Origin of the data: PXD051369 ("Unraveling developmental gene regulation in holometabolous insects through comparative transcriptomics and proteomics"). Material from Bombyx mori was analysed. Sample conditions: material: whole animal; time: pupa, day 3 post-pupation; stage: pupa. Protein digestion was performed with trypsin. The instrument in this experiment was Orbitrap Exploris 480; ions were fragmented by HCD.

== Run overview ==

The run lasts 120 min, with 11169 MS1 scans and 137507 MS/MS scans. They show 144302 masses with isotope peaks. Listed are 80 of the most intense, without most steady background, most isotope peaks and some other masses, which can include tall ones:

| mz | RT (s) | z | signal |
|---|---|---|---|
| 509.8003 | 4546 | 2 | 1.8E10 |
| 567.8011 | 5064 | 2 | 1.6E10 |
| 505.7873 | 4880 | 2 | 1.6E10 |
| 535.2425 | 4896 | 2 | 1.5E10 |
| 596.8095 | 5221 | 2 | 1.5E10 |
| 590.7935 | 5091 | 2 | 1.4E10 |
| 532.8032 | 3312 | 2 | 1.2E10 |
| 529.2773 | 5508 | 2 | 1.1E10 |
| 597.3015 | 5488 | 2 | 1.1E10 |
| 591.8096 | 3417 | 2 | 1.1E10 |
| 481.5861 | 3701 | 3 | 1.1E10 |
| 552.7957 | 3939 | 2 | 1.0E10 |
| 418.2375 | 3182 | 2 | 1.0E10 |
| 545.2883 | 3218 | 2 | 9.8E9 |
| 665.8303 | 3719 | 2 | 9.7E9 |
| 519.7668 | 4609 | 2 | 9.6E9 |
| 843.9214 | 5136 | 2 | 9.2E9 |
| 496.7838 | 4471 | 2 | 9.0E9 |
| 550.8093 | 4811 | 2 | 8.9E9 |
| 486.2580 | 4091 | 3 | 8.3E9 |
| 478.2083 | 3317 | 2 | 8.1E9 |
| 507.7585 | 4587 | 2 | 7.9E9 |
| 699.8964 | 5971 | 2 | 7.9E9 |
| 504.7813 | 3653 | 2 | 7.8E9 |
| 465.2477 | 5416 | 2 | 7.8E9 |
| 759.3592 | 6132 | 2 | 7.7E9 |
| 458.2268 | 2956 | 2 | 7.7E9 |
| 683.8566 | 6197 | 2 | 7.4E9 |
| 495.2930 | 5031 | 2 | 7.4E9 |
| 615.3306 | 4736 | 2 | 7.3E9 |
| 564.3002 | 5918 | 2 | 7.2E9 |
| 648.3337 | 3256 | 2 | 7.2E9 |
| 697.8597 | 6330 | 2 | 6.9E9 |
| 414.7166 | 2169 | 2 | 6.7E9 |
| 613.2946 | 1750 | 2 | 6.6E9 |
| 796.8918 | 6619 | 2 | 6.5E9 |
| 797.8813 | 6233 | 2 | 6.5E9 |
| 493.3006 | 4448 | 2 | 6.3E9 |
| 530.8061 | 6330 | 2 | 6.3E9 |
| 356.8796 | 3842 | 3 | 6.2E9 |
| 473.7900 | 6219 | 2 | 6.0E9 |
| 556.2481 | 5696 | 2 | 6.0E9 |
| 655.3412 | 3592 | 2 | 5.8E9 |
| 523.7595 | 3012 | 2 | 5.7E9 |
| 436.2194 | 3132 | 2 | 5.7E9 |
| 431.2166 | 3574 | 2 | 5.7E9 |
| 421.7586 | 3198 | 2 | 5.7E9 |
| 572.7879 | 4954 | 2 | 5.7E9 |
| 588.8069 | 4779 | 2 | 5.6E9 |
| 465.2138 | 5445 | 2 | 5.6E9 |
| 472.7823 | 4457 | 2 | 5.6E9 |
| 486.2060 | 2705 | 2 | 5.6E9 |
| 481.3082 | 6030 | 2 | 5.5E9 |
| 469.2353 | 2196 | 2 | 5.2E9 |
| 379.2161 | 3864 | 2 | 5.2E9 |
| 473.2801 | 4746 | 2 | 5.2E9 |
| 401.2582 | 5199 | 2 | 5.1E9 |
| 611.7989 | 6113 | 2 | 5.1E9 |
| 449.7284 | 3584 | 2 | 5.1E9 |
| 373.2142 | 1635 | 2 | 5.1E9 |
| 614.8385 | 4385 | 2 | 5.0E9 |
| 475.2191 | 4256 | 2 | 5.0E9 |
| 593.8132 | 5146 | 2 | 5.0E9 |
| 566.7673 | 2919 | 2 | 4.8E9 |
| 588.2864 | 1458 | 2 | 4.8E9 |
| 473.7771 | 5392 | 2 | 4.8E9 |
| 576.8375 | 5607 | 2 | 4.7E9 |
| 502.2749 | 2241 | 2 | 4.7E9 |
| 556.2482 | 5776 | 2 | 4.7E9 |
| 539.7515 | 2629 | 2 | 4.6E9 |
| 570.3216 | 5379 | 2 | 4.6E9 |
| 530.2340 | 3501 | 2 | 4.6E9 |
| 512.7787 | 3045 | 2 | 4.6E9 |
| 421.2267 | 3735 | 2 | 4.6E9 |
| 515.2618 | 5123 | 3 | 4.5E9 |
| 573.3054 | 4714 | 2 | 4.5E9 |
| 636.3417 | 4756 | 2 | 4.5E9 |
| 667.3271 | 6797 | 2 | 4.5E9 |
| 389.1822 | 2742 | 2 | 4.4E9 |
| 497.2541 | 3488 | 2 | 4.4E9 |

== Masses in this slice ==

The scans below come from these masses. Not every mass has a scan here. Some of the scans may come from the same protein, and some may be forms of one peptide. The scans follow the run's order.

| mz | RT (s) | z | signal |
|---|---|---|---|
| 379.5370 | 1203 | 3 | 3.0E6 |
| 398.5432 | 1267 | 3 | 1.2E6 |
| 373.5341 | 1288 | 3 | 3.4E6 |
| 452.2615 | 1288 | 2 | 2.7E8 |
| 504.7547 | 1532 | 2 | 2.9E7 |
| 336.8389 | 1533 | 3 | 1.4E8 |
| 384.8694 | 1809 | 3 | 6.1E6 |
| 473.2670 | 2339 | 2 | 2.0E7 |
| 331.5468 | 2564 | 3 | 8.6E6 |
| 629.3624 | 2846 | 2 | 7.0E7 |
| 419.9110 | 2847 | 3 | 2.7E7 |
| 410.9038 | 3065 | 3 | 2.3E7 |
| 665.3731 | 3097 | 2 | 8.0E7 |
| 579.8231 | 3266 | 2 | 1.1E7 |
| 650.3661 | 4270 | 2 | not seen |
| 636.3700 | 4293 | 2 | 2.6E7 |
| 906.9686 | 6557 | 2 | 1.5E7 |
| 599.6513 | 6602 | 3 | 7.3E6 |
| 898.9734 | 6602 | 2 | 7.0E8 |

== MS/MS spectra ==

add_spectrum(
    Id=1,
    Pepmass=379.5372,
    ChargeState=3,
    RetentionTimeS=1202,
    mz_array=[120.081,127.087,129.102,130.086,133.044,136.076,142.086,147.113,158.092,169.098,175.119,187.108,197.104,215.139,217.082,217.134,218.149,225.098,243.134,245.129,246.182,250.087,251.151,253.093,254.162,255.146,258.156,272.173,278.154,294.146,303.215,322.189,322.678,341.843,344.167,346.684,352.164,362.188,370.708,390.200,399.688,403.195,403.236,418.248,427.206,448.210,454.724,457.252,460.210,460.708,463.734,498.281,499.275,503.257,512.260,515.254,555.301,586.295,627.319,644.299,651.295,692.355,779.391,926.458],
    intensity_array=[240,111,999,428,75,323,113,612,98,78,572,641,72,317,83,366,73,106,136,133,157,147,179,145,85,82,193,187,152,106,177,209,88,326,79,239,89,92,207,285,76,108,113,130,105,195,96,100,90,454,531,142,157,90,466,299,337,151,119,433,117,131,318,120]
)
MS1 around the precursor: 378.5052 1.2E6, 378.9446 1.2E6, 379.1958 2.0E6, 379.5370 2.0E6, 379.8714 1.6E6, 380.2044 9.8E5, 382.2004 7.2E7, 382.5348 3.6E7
Annotation: none made
Proposed peptide: unassigned

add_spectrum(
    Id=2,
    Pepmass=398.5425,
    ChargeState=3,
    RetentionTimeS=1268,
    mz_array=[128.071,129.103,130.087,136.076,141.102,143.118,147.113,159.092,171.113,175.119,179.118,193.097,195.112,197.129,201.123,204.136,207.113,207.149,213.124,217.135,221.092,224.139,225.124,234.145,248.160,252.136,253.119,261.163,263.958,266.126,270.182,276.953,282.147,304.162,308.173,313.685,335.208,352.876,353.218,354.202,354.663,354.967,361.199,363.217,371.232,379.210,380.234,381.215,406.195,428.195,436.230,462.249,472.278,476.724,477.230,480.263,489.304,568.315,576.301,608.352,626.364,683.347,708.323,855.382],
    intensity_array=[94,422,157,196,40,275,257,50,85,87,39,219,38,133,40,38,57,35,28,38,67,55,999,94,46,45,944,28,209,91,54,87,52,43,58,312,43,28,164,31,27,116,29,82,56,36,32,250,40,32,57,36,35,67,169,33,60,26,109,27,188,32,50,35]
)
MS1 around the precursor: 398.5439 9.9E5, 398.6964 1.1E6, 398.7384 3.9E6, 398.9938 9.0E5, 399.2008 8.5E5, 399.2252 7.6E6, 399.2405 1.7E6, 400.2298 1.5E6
Annotation:
y1: 175.119
y7 2+: 476.724
y5: 708.323
y6: 855.382
y6 2+: 428.195
y5 2+: 354.663
Proposed peptide: KIPFSH[Carbamidomethyl]HDR (very weak, 20%); or KIPFSHH[Carbamidomethyl]DR (very weak, 20%); or other (weak, 60%)
The doubt is over which residue is modified.

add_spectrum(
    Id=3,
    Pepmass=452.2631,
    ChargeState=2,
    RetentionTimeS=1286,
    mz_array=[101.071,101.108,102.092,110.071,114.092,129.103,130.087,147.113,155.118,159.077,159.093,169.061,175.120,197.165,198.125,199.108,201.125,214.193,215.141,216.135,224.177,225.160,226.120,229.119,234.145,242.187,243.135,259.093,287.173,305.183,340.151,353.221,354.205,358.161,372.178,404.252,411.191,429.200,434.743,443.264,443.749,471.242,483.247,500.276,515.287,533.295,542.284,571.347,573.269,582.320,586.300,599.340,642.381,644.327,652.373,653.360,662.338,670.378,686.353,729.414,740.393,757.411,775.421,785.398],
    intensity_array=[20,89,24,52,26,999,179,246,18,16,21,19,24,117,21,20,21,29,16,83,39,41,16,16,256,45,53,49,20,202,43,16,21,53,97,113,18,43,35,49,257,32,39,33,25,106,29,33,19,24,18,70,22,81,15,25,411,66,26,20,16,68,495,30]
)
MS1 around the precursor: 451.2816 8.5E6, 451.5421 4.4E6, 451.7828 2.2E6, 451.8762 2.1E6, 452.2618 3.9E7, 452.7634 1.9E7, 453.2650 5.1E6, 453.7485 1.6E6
Annotation:
y1-H2O: 129.103
y7: 775.421
y6: 662.338
precursor-NH3 2+: 443.749
y2: 234.145
y1: 147.113
y3: 305.183
y1-NH3: 130.087
y4: 404.252
y5: 533.295
internal-LEE: 372.178
a1: 101.108
y2-H2O: 216.135
y6-H2O: 644.327
b5: 599.340
b7: 757.411
b6: 670.378
internal-EEV: 358.161
internal-LE: 243.135
internal-EE: 259.093
b2: 242.187
internal-EEVA: 429.200
internal-EEV-H2O: 340.151
b2-NH3: 225.160
b2-H2O: 224.177
b4-NH3: 483.247
b4: 500.276
a5: 571.347
a2: 214.193
y5-H2O: 515.287
b5-NH3: 582.320
a6: 642.381
internal-EV-CO: 201.125
b3-NH3: 354.205
y3-H2O: 287.173
a7: 729.414
b3-H2O: 353.221
internal-AS: 159.077
internal-LE-CO: 215.141
internal-EV: 229.119
b6-H2O: 652.373
Proposed peptide: KLEEVASK (very strong, 99%)

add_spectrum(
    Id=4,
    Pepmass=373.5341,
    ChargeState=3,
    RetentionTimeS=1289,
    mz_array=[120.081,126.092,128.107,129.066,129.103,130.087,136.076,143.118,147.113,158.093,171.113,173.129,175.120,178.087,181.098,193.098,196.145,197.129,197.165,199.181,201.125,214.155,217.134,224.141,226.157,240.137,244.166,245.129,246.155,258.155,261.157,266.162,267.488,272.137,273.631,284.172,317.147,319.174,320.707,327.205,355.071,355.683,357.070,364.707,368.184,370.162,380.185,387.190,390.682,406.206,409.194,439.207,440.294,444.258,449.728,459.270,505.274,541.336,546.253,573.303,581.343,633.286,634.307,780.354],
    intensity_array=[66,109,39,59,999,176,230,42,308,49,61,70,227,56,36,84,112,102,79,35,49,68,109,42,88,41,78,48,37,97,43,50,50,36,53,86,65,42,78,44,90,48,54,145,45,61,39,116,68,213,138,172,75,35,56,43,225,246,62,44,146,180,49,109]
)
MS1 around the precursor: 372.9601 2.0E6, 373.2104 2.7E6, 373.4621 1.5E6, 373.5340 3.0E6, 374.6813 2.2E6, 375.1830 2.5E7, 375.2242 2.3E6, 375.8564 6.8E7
Annotation:
y1: 175.120
y5: 633.286
y7 2+: 439.207
y3: 409.194
y6: 780.354
y6 2+: 390.682
imm F: 120.081
y5 2+: 317.147
y4: 546.253
y4 2+: 273.631
y1-NH3: 158.093
y2: 272.137
Proposed peptide: KIPFSHHD[Dehydrated]R (strong, 90%)

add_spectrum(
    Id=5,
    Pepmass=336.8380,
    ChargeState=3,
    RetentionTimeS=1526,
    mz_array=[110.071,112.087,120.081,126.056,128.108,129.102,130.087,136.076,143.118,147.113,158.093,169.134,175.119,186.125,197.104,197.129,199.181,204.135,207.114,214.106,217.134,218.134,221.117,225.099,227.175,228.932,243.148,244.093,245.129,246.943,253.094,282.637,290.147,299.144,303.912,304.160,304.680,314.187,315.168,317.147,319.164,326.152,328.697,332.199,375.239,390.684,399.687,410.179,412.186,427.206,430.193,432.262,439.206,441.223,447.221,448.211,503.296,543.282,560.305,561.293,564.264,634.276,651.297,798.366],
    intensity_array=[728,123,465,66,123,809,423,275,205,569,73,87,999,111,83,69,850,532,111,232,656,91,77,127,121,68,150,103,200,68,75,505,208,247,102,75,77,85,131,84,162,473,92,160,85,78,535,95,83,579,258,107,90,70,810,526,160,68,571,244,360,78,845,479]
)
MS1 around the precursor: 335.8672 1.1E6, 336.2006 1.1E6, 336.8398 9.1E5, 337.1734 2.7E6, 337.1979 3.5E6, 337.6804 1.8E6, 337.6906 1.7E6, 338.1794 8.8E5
Annotation:
y1: 175.119
y5: 651.297
imm H: 110.071
internal-PF-CO: 217.134
y3: 427.206
y6 2+: 399.687
y7 2+: 448.211
y4 2+: 282.637
y6: 798.366
y5 2+: 326.152
imm F: 120.081
y4: 564.264
y7 3+: 299.144
y3 2+: 214.106
y2: 290.147
internal-PF: 245.129
internal-SH: 225.099
imm R-NH3: 112.087
y3-NH3: 410.179
y7-H2O 2+: 439.206
y5-H2O 2+: 317.147
internal-SH-CO: 197.104
y5-NH3: 634.276
y6-H2O 2+: 390.684
internal-HD: 253.094
y1-NH3: 158.093
Proposed peptide: IPFSHHDR (very strong, 99%)

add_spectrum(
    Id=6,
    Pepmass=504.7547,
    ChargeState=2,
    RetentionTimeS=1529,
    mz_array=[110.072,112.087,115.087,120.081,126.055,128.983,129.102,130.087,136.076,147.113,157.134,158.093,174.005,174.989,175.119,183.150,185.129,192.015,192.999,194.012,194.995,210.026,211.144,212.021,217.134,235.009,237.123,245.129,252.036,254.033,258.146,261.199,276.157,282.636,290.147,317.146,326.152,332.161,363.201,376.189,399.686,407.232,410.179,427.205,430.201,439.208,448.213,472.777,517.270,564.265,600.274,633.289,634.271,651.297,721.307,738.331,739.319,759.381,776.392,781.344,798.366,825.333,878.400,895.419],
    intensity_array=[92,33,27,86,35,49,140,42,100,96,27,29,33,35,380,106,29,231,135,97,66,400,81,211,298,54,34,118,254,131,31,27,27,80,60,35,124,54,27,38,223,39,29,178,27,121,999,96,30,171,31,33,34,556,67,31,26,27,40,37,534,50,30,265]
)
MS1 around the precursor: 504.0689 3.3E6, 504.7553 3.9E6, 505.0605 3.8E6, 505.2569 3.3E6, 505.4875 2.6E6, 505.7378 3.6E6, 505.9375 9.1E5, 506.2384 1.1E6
Same neutral mass as scan 5, in a different charge state and at about the same time. Shared peaks include that scan's y3, y4, y4 2+, y5, y5 2+, y6, y6 2+ and y7 2+.
Annotation:
y7 2+: 448.213
y5: 651.297
y6: 798.366
y1: 175.119
internal-PF-CO: 217.134
y7: 895.419
y6 2+: 399.686
y3: 427.205
y4: 564.265
y5 2+: 326.152
y7-H2O 2+: 439.208
internal-PF: 245.129
a2: 183.150
imm H: 110.072
imm F: 120.081
b2: 211.144
y4 2+: 282.636
internal-PFSHHD: 721.307
y2: 290.147
internal-PFS: 332.161
y6-NH3: 781.344
y5-H2O 2+: 317.146
y5-NH3: 634.271
imm R-NH3: 112.087
y5-H2O: 633.289
y7-NH3: 878.400
y3-NH3: 410.179
y1-NH3: 158.093
Proposed peptide: IPFSHHDR (very strong, 99%)

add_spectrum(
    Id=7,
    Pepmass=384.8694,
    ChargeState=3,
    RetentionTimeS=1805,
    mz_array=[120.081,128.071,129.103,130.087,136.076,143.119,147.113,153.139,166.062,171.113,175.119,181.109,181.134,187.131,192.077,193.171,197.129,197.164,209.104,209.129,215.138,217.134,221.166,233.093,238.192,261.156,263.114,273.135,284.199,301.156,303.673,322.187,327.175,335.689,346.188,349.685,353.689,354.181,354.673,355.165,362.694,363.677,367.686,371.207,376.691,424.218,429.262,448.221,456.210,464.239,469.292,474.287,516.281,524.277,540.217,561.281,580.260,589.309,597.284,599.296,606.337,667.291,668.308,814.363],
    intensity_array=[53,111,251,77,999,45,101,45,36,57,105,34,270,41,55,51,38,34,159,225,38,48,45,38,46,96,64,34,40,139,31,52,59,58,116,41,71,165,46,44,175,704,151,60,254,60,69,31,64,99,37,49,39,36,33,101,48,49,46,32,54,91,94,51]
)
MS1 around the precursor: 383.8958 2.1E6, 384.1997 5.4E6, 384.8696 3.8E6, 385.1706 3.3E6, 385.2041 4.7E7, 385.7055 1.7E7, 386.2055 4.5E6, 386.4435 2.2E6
Annotation:
y1: 175.119
y5: 667.291
y7 2+: 456.210
imm F: 120.081
y6: 814.363
y4: 580.260
Proposed peptide: KIPFSHH[Oxidation]DR (very weak, 20%); or KIPFSH[Oxidation]HDR (very weak, 20%); or other (weak, 60%)
The doubt is over which residue is modified.

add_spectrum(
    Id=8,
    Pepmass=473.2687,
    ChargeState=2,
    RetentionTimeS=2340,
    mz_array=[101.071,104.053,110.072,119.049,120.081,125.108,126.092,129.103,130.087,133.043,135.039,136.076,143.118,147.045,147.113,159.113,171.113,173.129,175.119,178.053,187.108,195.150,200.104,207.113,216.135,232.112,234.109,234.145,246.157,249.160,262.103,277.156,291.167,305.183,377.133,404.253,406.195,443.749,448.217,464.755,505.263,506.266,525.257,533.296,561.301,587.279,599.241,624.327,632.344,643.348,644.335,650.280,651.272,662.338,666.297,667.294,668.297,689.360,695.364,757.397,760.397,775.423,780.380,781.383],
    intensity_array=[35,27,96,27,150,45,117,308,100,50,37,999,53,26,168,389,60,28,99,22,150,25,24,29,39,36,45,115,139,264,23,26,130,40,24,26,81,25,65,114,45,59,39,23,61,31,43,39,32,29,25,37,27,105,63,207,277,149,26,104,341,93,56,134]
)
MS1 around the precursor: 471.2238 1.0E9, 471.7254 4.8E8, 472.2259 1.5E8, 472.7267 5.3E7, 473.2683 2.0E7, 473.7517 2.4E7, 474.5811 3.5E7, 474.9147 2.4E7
Against scan 3, the neutral mass is about 42.01 Da heavier. Recurring here: that scan's y1, y2, y3, y4, y5, y6 and y7.
Annotation:
y1-H2O: 129.103
y1: 147.113
y2: 234.145
precursor-NH3 2+: 464.755
y6: 662.338
y1-NH3: 130.087
y7: 775.423
b1: 171.113
a1: 143.118
y3: 305.183
b5-NH3: 624.327
b4-NH3: 525.257
y2-H2O: 216.135
b6-NH3: 695.364
y4: 404.253
y5: 533.296
Proposed peptide: [Acetyl]-KLEEVASK (strong, 90%)

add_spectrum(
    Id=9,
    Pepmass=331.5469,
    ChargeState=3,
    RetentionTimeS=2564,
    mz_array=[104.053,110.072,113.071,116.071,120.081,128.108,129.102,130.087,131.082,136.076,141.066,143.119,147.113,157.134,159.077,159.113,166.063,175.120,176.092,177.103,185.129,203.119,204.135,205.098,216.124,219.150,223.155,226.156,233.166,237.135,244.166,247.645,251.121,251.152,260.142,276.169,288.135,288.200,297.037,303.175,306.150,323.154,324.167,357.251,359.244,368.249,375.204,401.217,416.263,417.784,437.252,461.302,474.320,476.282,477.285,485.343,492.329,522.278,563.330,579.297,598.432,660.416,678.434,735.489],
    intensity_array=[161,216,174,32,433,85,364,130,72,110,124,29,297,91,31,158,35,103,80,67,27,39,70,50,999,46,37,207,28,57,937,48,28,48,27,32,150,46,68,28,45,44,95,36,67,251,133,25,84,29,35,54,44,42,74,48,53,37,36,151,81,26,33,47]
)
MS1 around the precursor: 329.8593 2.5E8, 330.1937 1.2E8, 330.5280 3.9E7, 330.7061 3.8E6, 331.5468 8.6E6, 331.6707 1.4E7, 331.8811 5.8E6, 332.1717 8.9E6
Annotation:
y2: 244.166
y1-H2O: 129.102
y1: 147.113
y6 2+: 368.249
imm H: 110.072
y2-H2O: 226.156
y1-NH3: 130.087
b2-H2O: 141.066
internal-SVH: 324.167
y5: 598.432
a2: 131.082
y8 2+: 461.302
internal-HIKL: 492.329
y4: 485.343
y6: 735.489
y3: 357.251
internal-SVHI: 437.252
b2: 159.077
y7 2+: 417.784
Proposed peptide: ASVHIKLPK (very strong, 99%)

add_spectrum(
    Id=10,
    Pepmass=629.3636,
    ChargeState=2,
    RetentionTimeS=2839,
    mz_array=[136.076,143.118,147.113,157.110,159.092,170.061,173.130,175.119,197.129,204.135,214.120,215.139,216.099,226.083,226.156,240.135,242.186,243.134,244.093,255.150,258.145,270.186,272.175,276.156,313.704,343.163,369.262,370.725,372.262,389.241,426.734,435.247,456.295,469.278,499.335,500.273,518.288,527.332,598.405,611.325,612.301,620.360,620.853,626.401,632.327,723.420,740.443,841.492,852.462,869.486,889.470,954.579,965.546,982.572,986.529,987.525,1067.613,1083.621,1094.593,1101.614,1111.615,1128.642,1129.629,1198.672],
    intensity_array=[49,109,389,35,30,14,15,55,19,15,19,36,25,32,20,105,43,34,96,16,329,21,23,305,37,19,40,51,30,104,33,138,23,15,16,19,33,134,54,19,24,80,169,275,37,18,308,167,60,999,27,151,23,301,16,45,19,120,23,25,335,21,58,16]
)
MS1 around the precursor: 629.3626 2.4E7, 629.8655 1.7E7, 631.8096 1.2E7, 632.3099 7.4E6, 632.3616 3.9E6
Annotation:
b8: 869.486
y1: 147.113
b10: 1111.615
y2-H2O: 258.145
b7: 740.443
y2: 276.156
b9: 982.572
b6: 626.401
precursor-NH3 2+: 620.853
a8: 841.492
a9: 954.579
b8 2+: 435.247
b5: 527.332
a10: 1083.621
y3: 389.241
internal-NE: 244.093
precursor-H2O 2+: 620.360
b8-NH3: 852.462
a6: 598.405
b7 2+: 370.725
b3: 369.262
y5: 632.327
b6 2+: 313.704
internal-EI-CO: 215.139
internal-EI: 243.134
y4: 518.288
b8-NH3 2+: 426.734
internal-NE-H2O: 226.083
y8: 889.470
internal-NE-CO: 216.099
y10: 1101.614
b10-NH3: 1094.593
b9-NH3: 965.546
b4: 456.295
y4-H2O: 500.273
internal-VNE: 343.163
internal-VN: 214.120
b7-NH3: 723.420
a5: 499.335
Proposed peptide: RLVSAVNEIEK (very strong, 99%)

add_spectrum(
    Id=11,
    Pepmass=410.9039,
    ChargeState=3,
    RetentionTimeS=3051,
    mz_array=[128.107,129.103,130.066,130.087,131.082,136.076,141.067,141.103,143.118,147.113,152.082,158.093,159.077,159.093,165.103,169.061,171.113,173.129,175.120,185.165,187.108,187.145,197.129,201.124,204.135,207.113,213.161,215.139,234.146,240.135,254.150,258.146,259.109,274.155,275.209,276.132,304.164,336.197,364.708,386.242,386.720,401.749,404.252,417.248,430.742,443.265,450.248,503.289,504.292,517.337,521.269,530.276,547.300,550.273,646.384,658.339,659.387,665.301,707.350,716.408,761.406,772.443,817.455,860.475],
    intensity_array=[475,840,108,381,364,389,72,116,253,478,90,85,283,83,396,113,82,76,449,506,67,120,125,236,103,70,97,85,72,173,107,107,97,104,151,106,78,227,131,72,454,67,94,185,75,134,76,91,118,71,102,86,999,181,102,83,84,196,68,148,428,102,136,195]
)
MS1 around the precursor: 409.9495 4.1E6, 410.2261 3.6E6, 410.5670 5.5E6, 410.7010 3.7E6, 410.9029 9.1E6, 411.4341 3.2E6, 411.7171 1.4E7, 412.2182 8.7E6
Annotation:
y1-H2O: 129.103
a2: 185.165
y1: 147.113
y6: 761.406
y1-NH3: 130.087
y7: 860.475
internal-VSA-H2O: 240.135
y2: 275.209
internal-VSA: 258.146
y5: 646.384
b2: 213.161
y3: 404.252
y7 2+: 430.742
y3-H2O: 386.242
y4: 517.337
Proposed peptide: LVSAVN[Deamidated]EIEKK (very strong, 99%)

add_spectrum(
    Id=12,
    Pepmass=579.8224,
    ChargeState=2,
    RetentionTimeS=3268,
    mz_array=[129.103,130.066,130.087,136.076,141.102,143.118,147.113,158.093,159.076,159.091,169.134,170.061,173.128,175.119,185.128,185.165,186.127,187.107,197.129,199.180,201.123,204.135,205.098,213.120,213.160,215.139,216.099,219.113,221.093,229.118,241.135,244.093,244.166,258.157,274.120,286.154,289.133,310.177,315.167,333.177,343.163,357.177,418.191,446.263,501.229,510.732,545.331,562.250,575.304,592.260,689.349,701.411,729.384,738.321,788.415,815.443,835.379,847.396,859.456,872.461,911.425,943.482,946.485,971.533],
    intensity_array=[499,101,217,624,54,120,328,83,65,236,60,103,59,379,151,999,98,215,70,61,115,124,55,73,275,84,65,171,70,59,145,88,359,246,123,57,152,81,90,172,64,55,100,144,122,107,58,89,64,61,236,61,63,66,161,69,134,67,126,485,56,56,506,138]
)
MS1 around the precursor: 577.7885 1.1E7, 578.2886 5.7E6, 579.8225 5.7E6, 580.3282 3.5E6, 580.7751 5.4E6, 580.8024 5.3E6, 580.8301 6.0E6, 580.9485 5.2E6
Against scan 11, this peptide measures about 72.06 Da lighter. Shared peaks include scan 11's b2 and y1. Shifted by that mass: that scan's y6 to 689.349 (y5 here), y7 to 788.415 (y6 here).
Annotation:
a2: 185.165
y8: 946.485
y1-H2O: 129.103
y1: 147.113
b2: 213.160
y5: 689.349
y1-NH3: 130.087
y2: 333.177
y6: 788.415
y3: 446.263
y7: 859.456
y2-H2O: 315.167
internal-VNE: 343.163
y4: 575.304
internal-NEI: 357.177
Proposed peptide: LVSAVNEIE[Carbamidomethyl]K (weak, 60%); or LVSAVNEIEK[Carbamidomethyl] (very weak, 10%); or other (very weak, 30%)
The doubt is over which residue is modified.

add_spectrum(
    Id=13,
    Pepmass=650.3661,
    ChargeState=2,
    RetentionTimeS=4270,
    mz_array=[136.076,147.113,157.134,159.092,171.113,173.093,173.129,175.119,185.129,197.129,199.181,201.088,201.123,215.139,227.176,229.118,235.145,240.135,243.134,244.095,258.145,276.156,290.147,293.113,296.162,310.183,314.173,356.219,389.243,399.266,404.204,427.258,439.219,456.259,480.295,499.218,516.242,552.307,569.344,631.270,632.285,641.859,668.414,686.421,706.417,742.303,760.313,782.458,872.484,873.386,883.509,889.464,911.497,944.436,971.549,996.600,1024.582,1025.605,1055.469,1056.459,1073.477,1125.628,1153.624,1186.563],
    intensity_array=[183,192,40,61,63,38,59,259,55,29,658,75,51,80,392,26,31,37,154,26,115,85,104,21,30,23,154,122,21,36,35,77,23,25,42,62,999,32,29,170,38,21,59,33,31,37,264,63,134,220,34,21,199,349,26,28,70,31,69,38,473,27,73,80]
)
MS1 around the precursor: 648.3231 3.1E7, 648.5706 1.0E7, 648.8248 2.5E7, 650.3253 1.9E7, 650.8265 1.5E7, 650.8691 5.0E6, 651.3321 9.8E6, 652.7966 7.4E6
Annotation:
b8: 911.497
y1: 147.113
y2-H2O: 258.145
y2: 276.156
b10: 1153.624
b9: 1024.582
b7: 782.458
b6: 668.414
b4-H2O: 480.295
a8: 883.509
b5-NH3: 552.307
b5: 569.344
a10: 1125.628
b8 2+: 456.259
y3: 389.243
precursor-NH3 2+: 641.859
y8: 889.464
Proposed peptide: [Acetyl]-RLVSAVNEIEK (very weak, 30%); or other (moderate, 70%)

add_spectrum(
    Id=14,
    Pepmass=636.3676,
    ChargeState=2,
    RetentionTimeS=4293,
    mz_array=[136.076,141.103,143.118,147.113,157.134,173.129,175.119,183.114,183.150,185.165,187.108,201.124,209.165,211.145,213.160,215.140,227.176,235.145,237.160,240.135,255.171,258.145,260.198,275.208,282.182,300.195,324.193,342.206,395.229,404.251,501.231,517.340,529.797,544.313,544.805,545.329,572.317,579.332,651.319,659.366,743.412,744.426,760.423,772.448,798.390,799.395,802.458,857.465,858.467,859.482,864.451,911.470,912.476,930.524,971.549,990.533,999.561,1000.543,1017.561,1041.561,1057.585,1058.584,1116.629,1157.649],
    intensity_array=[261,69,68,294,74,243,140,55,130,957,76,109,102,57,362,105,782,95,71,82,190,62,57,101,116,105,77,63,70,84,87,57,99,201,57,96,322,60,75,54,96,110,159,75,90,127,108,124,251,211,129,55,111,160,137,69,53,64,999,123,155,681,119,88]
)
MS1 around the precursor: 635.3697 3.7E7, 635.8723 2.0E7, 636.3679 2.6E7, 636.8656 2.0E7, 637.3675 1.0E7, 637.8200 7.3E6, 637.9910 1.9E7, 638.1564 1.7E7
Compared with scan 11, the neutral mass is about 41.03 Da heavier. Recurring here: scan 11's y1, y2, y3 and y4.
Annotation:
y9: 1017.561
a2: 227.176
y1: 147.113
b2: 255.171
y8: 930.524
y6: 760.423
y10: 1116.629
y2: 275.208
y3: 404.251
internal-VSA-H2O: 240.135
b3-H2O: 324.193
b2-H2O: 237.160
b4-H2O: 395.229
y9-NH3: 1000.543
b3: 342.206
internal-VSA: 258.145
y4: 517.340
Proposed peptide: [Acetyl]-LVSAVNEIEKK (moderate, 80%); or other (very weak, 20%)

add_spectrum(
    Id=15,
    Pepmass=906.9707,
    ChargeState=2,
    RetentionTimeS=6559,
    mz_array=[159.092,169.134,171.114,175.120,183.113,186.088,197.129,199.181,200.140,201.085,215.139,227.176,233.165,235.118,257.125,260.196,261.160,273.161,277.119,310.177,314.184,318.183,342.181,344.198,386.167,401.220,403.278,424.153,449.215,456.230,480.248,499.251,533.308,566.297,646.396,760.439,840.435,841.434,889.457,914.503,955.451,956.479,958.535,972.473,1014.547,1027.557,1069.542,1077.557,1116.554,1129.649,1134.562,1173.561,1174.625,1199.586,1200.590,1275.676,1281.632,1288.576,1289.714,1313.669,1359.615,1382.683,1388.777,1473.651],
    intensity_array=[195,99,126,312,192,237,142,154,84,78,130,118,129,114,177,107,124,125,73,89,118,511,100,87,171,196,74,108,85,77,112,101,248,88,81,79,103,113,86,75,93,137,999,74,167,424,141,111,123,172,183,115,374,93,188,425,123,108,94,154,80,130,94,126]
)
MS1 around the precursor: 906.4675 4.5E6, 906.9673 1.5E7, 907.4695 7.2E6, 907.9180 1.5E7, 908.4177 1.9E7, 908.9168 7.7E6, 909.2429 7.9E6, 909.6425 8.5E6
Annotation:
b3: 318.183
y1: 175.120
y5: 533.308
y10: 1134.562
y12: 1382.683
b2: 171.114
y11: 1281.632
y10-H2O: 1116.554
y15-H2O 2+: 841.434
internal-P[Oxidation]TNLG: 499.251
y6: 646.396
y7: 760.439
Proposed peptide: LGFLTFC[Carbamidomethyl]P[Oxidation]TNLGTTVR (moderate, 65%); or other (very weak, 35%)

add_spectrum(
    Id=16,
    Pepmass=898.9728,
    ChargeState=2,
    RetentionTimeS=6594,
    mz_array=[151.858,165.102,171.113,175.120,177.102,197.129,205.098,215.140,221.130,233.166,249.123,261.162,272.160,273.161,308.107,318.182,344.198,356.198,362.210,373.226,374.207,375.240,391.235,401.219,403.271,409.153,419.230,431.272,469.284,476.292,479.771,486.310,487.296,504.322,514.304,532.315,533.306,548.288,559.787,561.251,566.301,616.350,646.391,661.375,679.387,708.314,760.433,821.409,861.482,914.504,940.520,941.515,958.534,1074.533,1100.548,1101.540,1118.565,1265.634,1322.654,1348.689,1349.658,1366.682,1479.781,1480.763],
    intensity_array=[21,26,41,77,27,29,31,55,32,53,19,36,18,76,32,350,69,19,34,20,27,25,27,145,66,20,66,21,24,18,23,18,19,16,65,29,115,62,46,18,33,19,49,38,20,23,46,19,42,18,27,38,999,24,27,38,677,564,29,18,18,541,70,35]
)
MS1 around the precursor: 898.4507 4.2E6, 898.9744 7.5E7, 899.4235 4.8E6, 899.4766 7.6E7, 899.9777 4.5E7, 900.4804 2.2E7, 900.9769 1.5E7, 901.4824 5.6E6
Annotation:
y9: 958.534
y10: 1118.565
y11: 1265.634
y12: 1366.682
b3: 318.182
y5: 533.306
y1: 175.120
internal-FLT-H2O: 344.198
internal-GFLT: 419.230
b5-H2O: 514.304
internal-LT: 215.140
internal-FL-CO: 233.166
y6: 646.391
y10 2+: 559.787
y7: 760.433
y8: 861.482
b2: 171.113
b6-H2O: 661.375
y9-NH3: 941.515
y10-NH3: 1101.540
internal-FL: 261.162
internal-FLT: 362.210
internal-TF-CO: 221.130
internal-FC[Carbamidomethyl]: 308.107
internal-GF: 205.098
b5: 532.315
internal-LT-H2O: 197.129
y9-H2O: 940.520
y10-H2O: 1100.548
internal-GF-CO: 177.102
y3: 375.240
y9 2+: 479.771
b6: 679.387
internal-TFC[Carbamidomethyl]: 409.153
b7-H2O: 821.409
internal-TF: 249.123
y12-NH3: 1349.658
internal-LGT: 272.160
a5: 504.322
Proposed peptide: LGFLTFC[Carbamidomethyl]PTNLGTTVR (very strong, 99%)

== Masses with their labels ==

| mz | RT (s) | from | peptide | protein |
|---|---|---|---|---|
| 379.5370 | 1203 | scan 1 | not assigned | - |
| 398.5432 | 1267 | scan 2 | KIPFSH[Carbamidomethyl]HDR (only a guess) | arginine kinase (K4PWX1), if the peptide is right |
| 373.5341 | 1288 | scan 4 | KIPFSHHD[Dehydrated]R | arginine kinase (K4PWX1) |
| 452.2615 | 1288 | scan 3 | KLEEVASK | arginine kinase (K4PWX1) |
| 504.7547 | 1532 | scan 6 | IPFSHHDR | arginine kinase (K4PWX1) |
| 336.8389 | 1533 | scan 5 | IPFSHHDR | arginine kinase (K4PWX1) |
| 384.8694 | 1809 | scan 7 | KIPFSHH[Oxidation]DR (only a guess) | arginine kinase (K4PWX1), if the peptide is right |
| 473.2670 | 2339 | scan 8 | [Acetyl]-KLEEVASK | arginine kinase (K4PWX1) |
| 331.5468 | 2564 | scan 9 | ASVHIKLPK | arginine kinase (K4PWX1) |
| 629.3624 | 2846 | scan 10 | RLVSAVNEIEK | arginine kinase (K4PWX1) |
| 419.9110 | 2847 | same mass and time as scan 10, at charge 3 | RLVSAVNEIEK | arginine kinase (K4PWX1) |
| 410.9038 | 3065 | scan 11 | LVSAVN[Deamidated]EIEKK | arginine kinase (K4PWX1) |
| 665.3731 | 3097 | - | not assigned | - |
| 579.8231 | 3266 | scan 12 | LVSAVNEIE[Carbamidomethyl]K (uncertain) | arginine kinase (K4PWX1), if the peptide is right |
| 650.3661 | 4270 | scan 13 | [Acetyl]-RLVSAVNEIEK (only a guess) | arginine kinase (K4PWX1), if the peptide is right |
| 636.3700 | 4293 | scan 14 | [Acetyl]-LVSAVNEIEKK (uncertain) | arginine kinase (K4PWX1), if the peptide is right |
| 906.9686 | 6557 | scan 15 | LGFLTFC[Carbamidomethyl]P[Oxidation]TNLGTTVR (uncertain) | arginine kinase (K4PWX1), if the peptide is right |
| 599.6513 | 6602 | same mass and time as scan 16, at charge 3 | LGFLTFC[Carbamidomethyl]PTNLGTTVR | arginine kinase (K4PWX1) |
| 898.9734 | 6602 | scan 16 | LGFLTFC[Carbamidomethyl]PTNLGTTVR | arginine kinase (K4PWX1) |

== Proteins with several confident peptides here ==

- Scans 3, 4, 5, 6, 8, 9, 10, 11 and 16: 7 peptides of arginine kinase (AK, K4PWX1). These scans cover residues 274-318 and 325-332 of its 385 residues. Scans 2, 7, 12, 13, 14 and 15 may belong here too.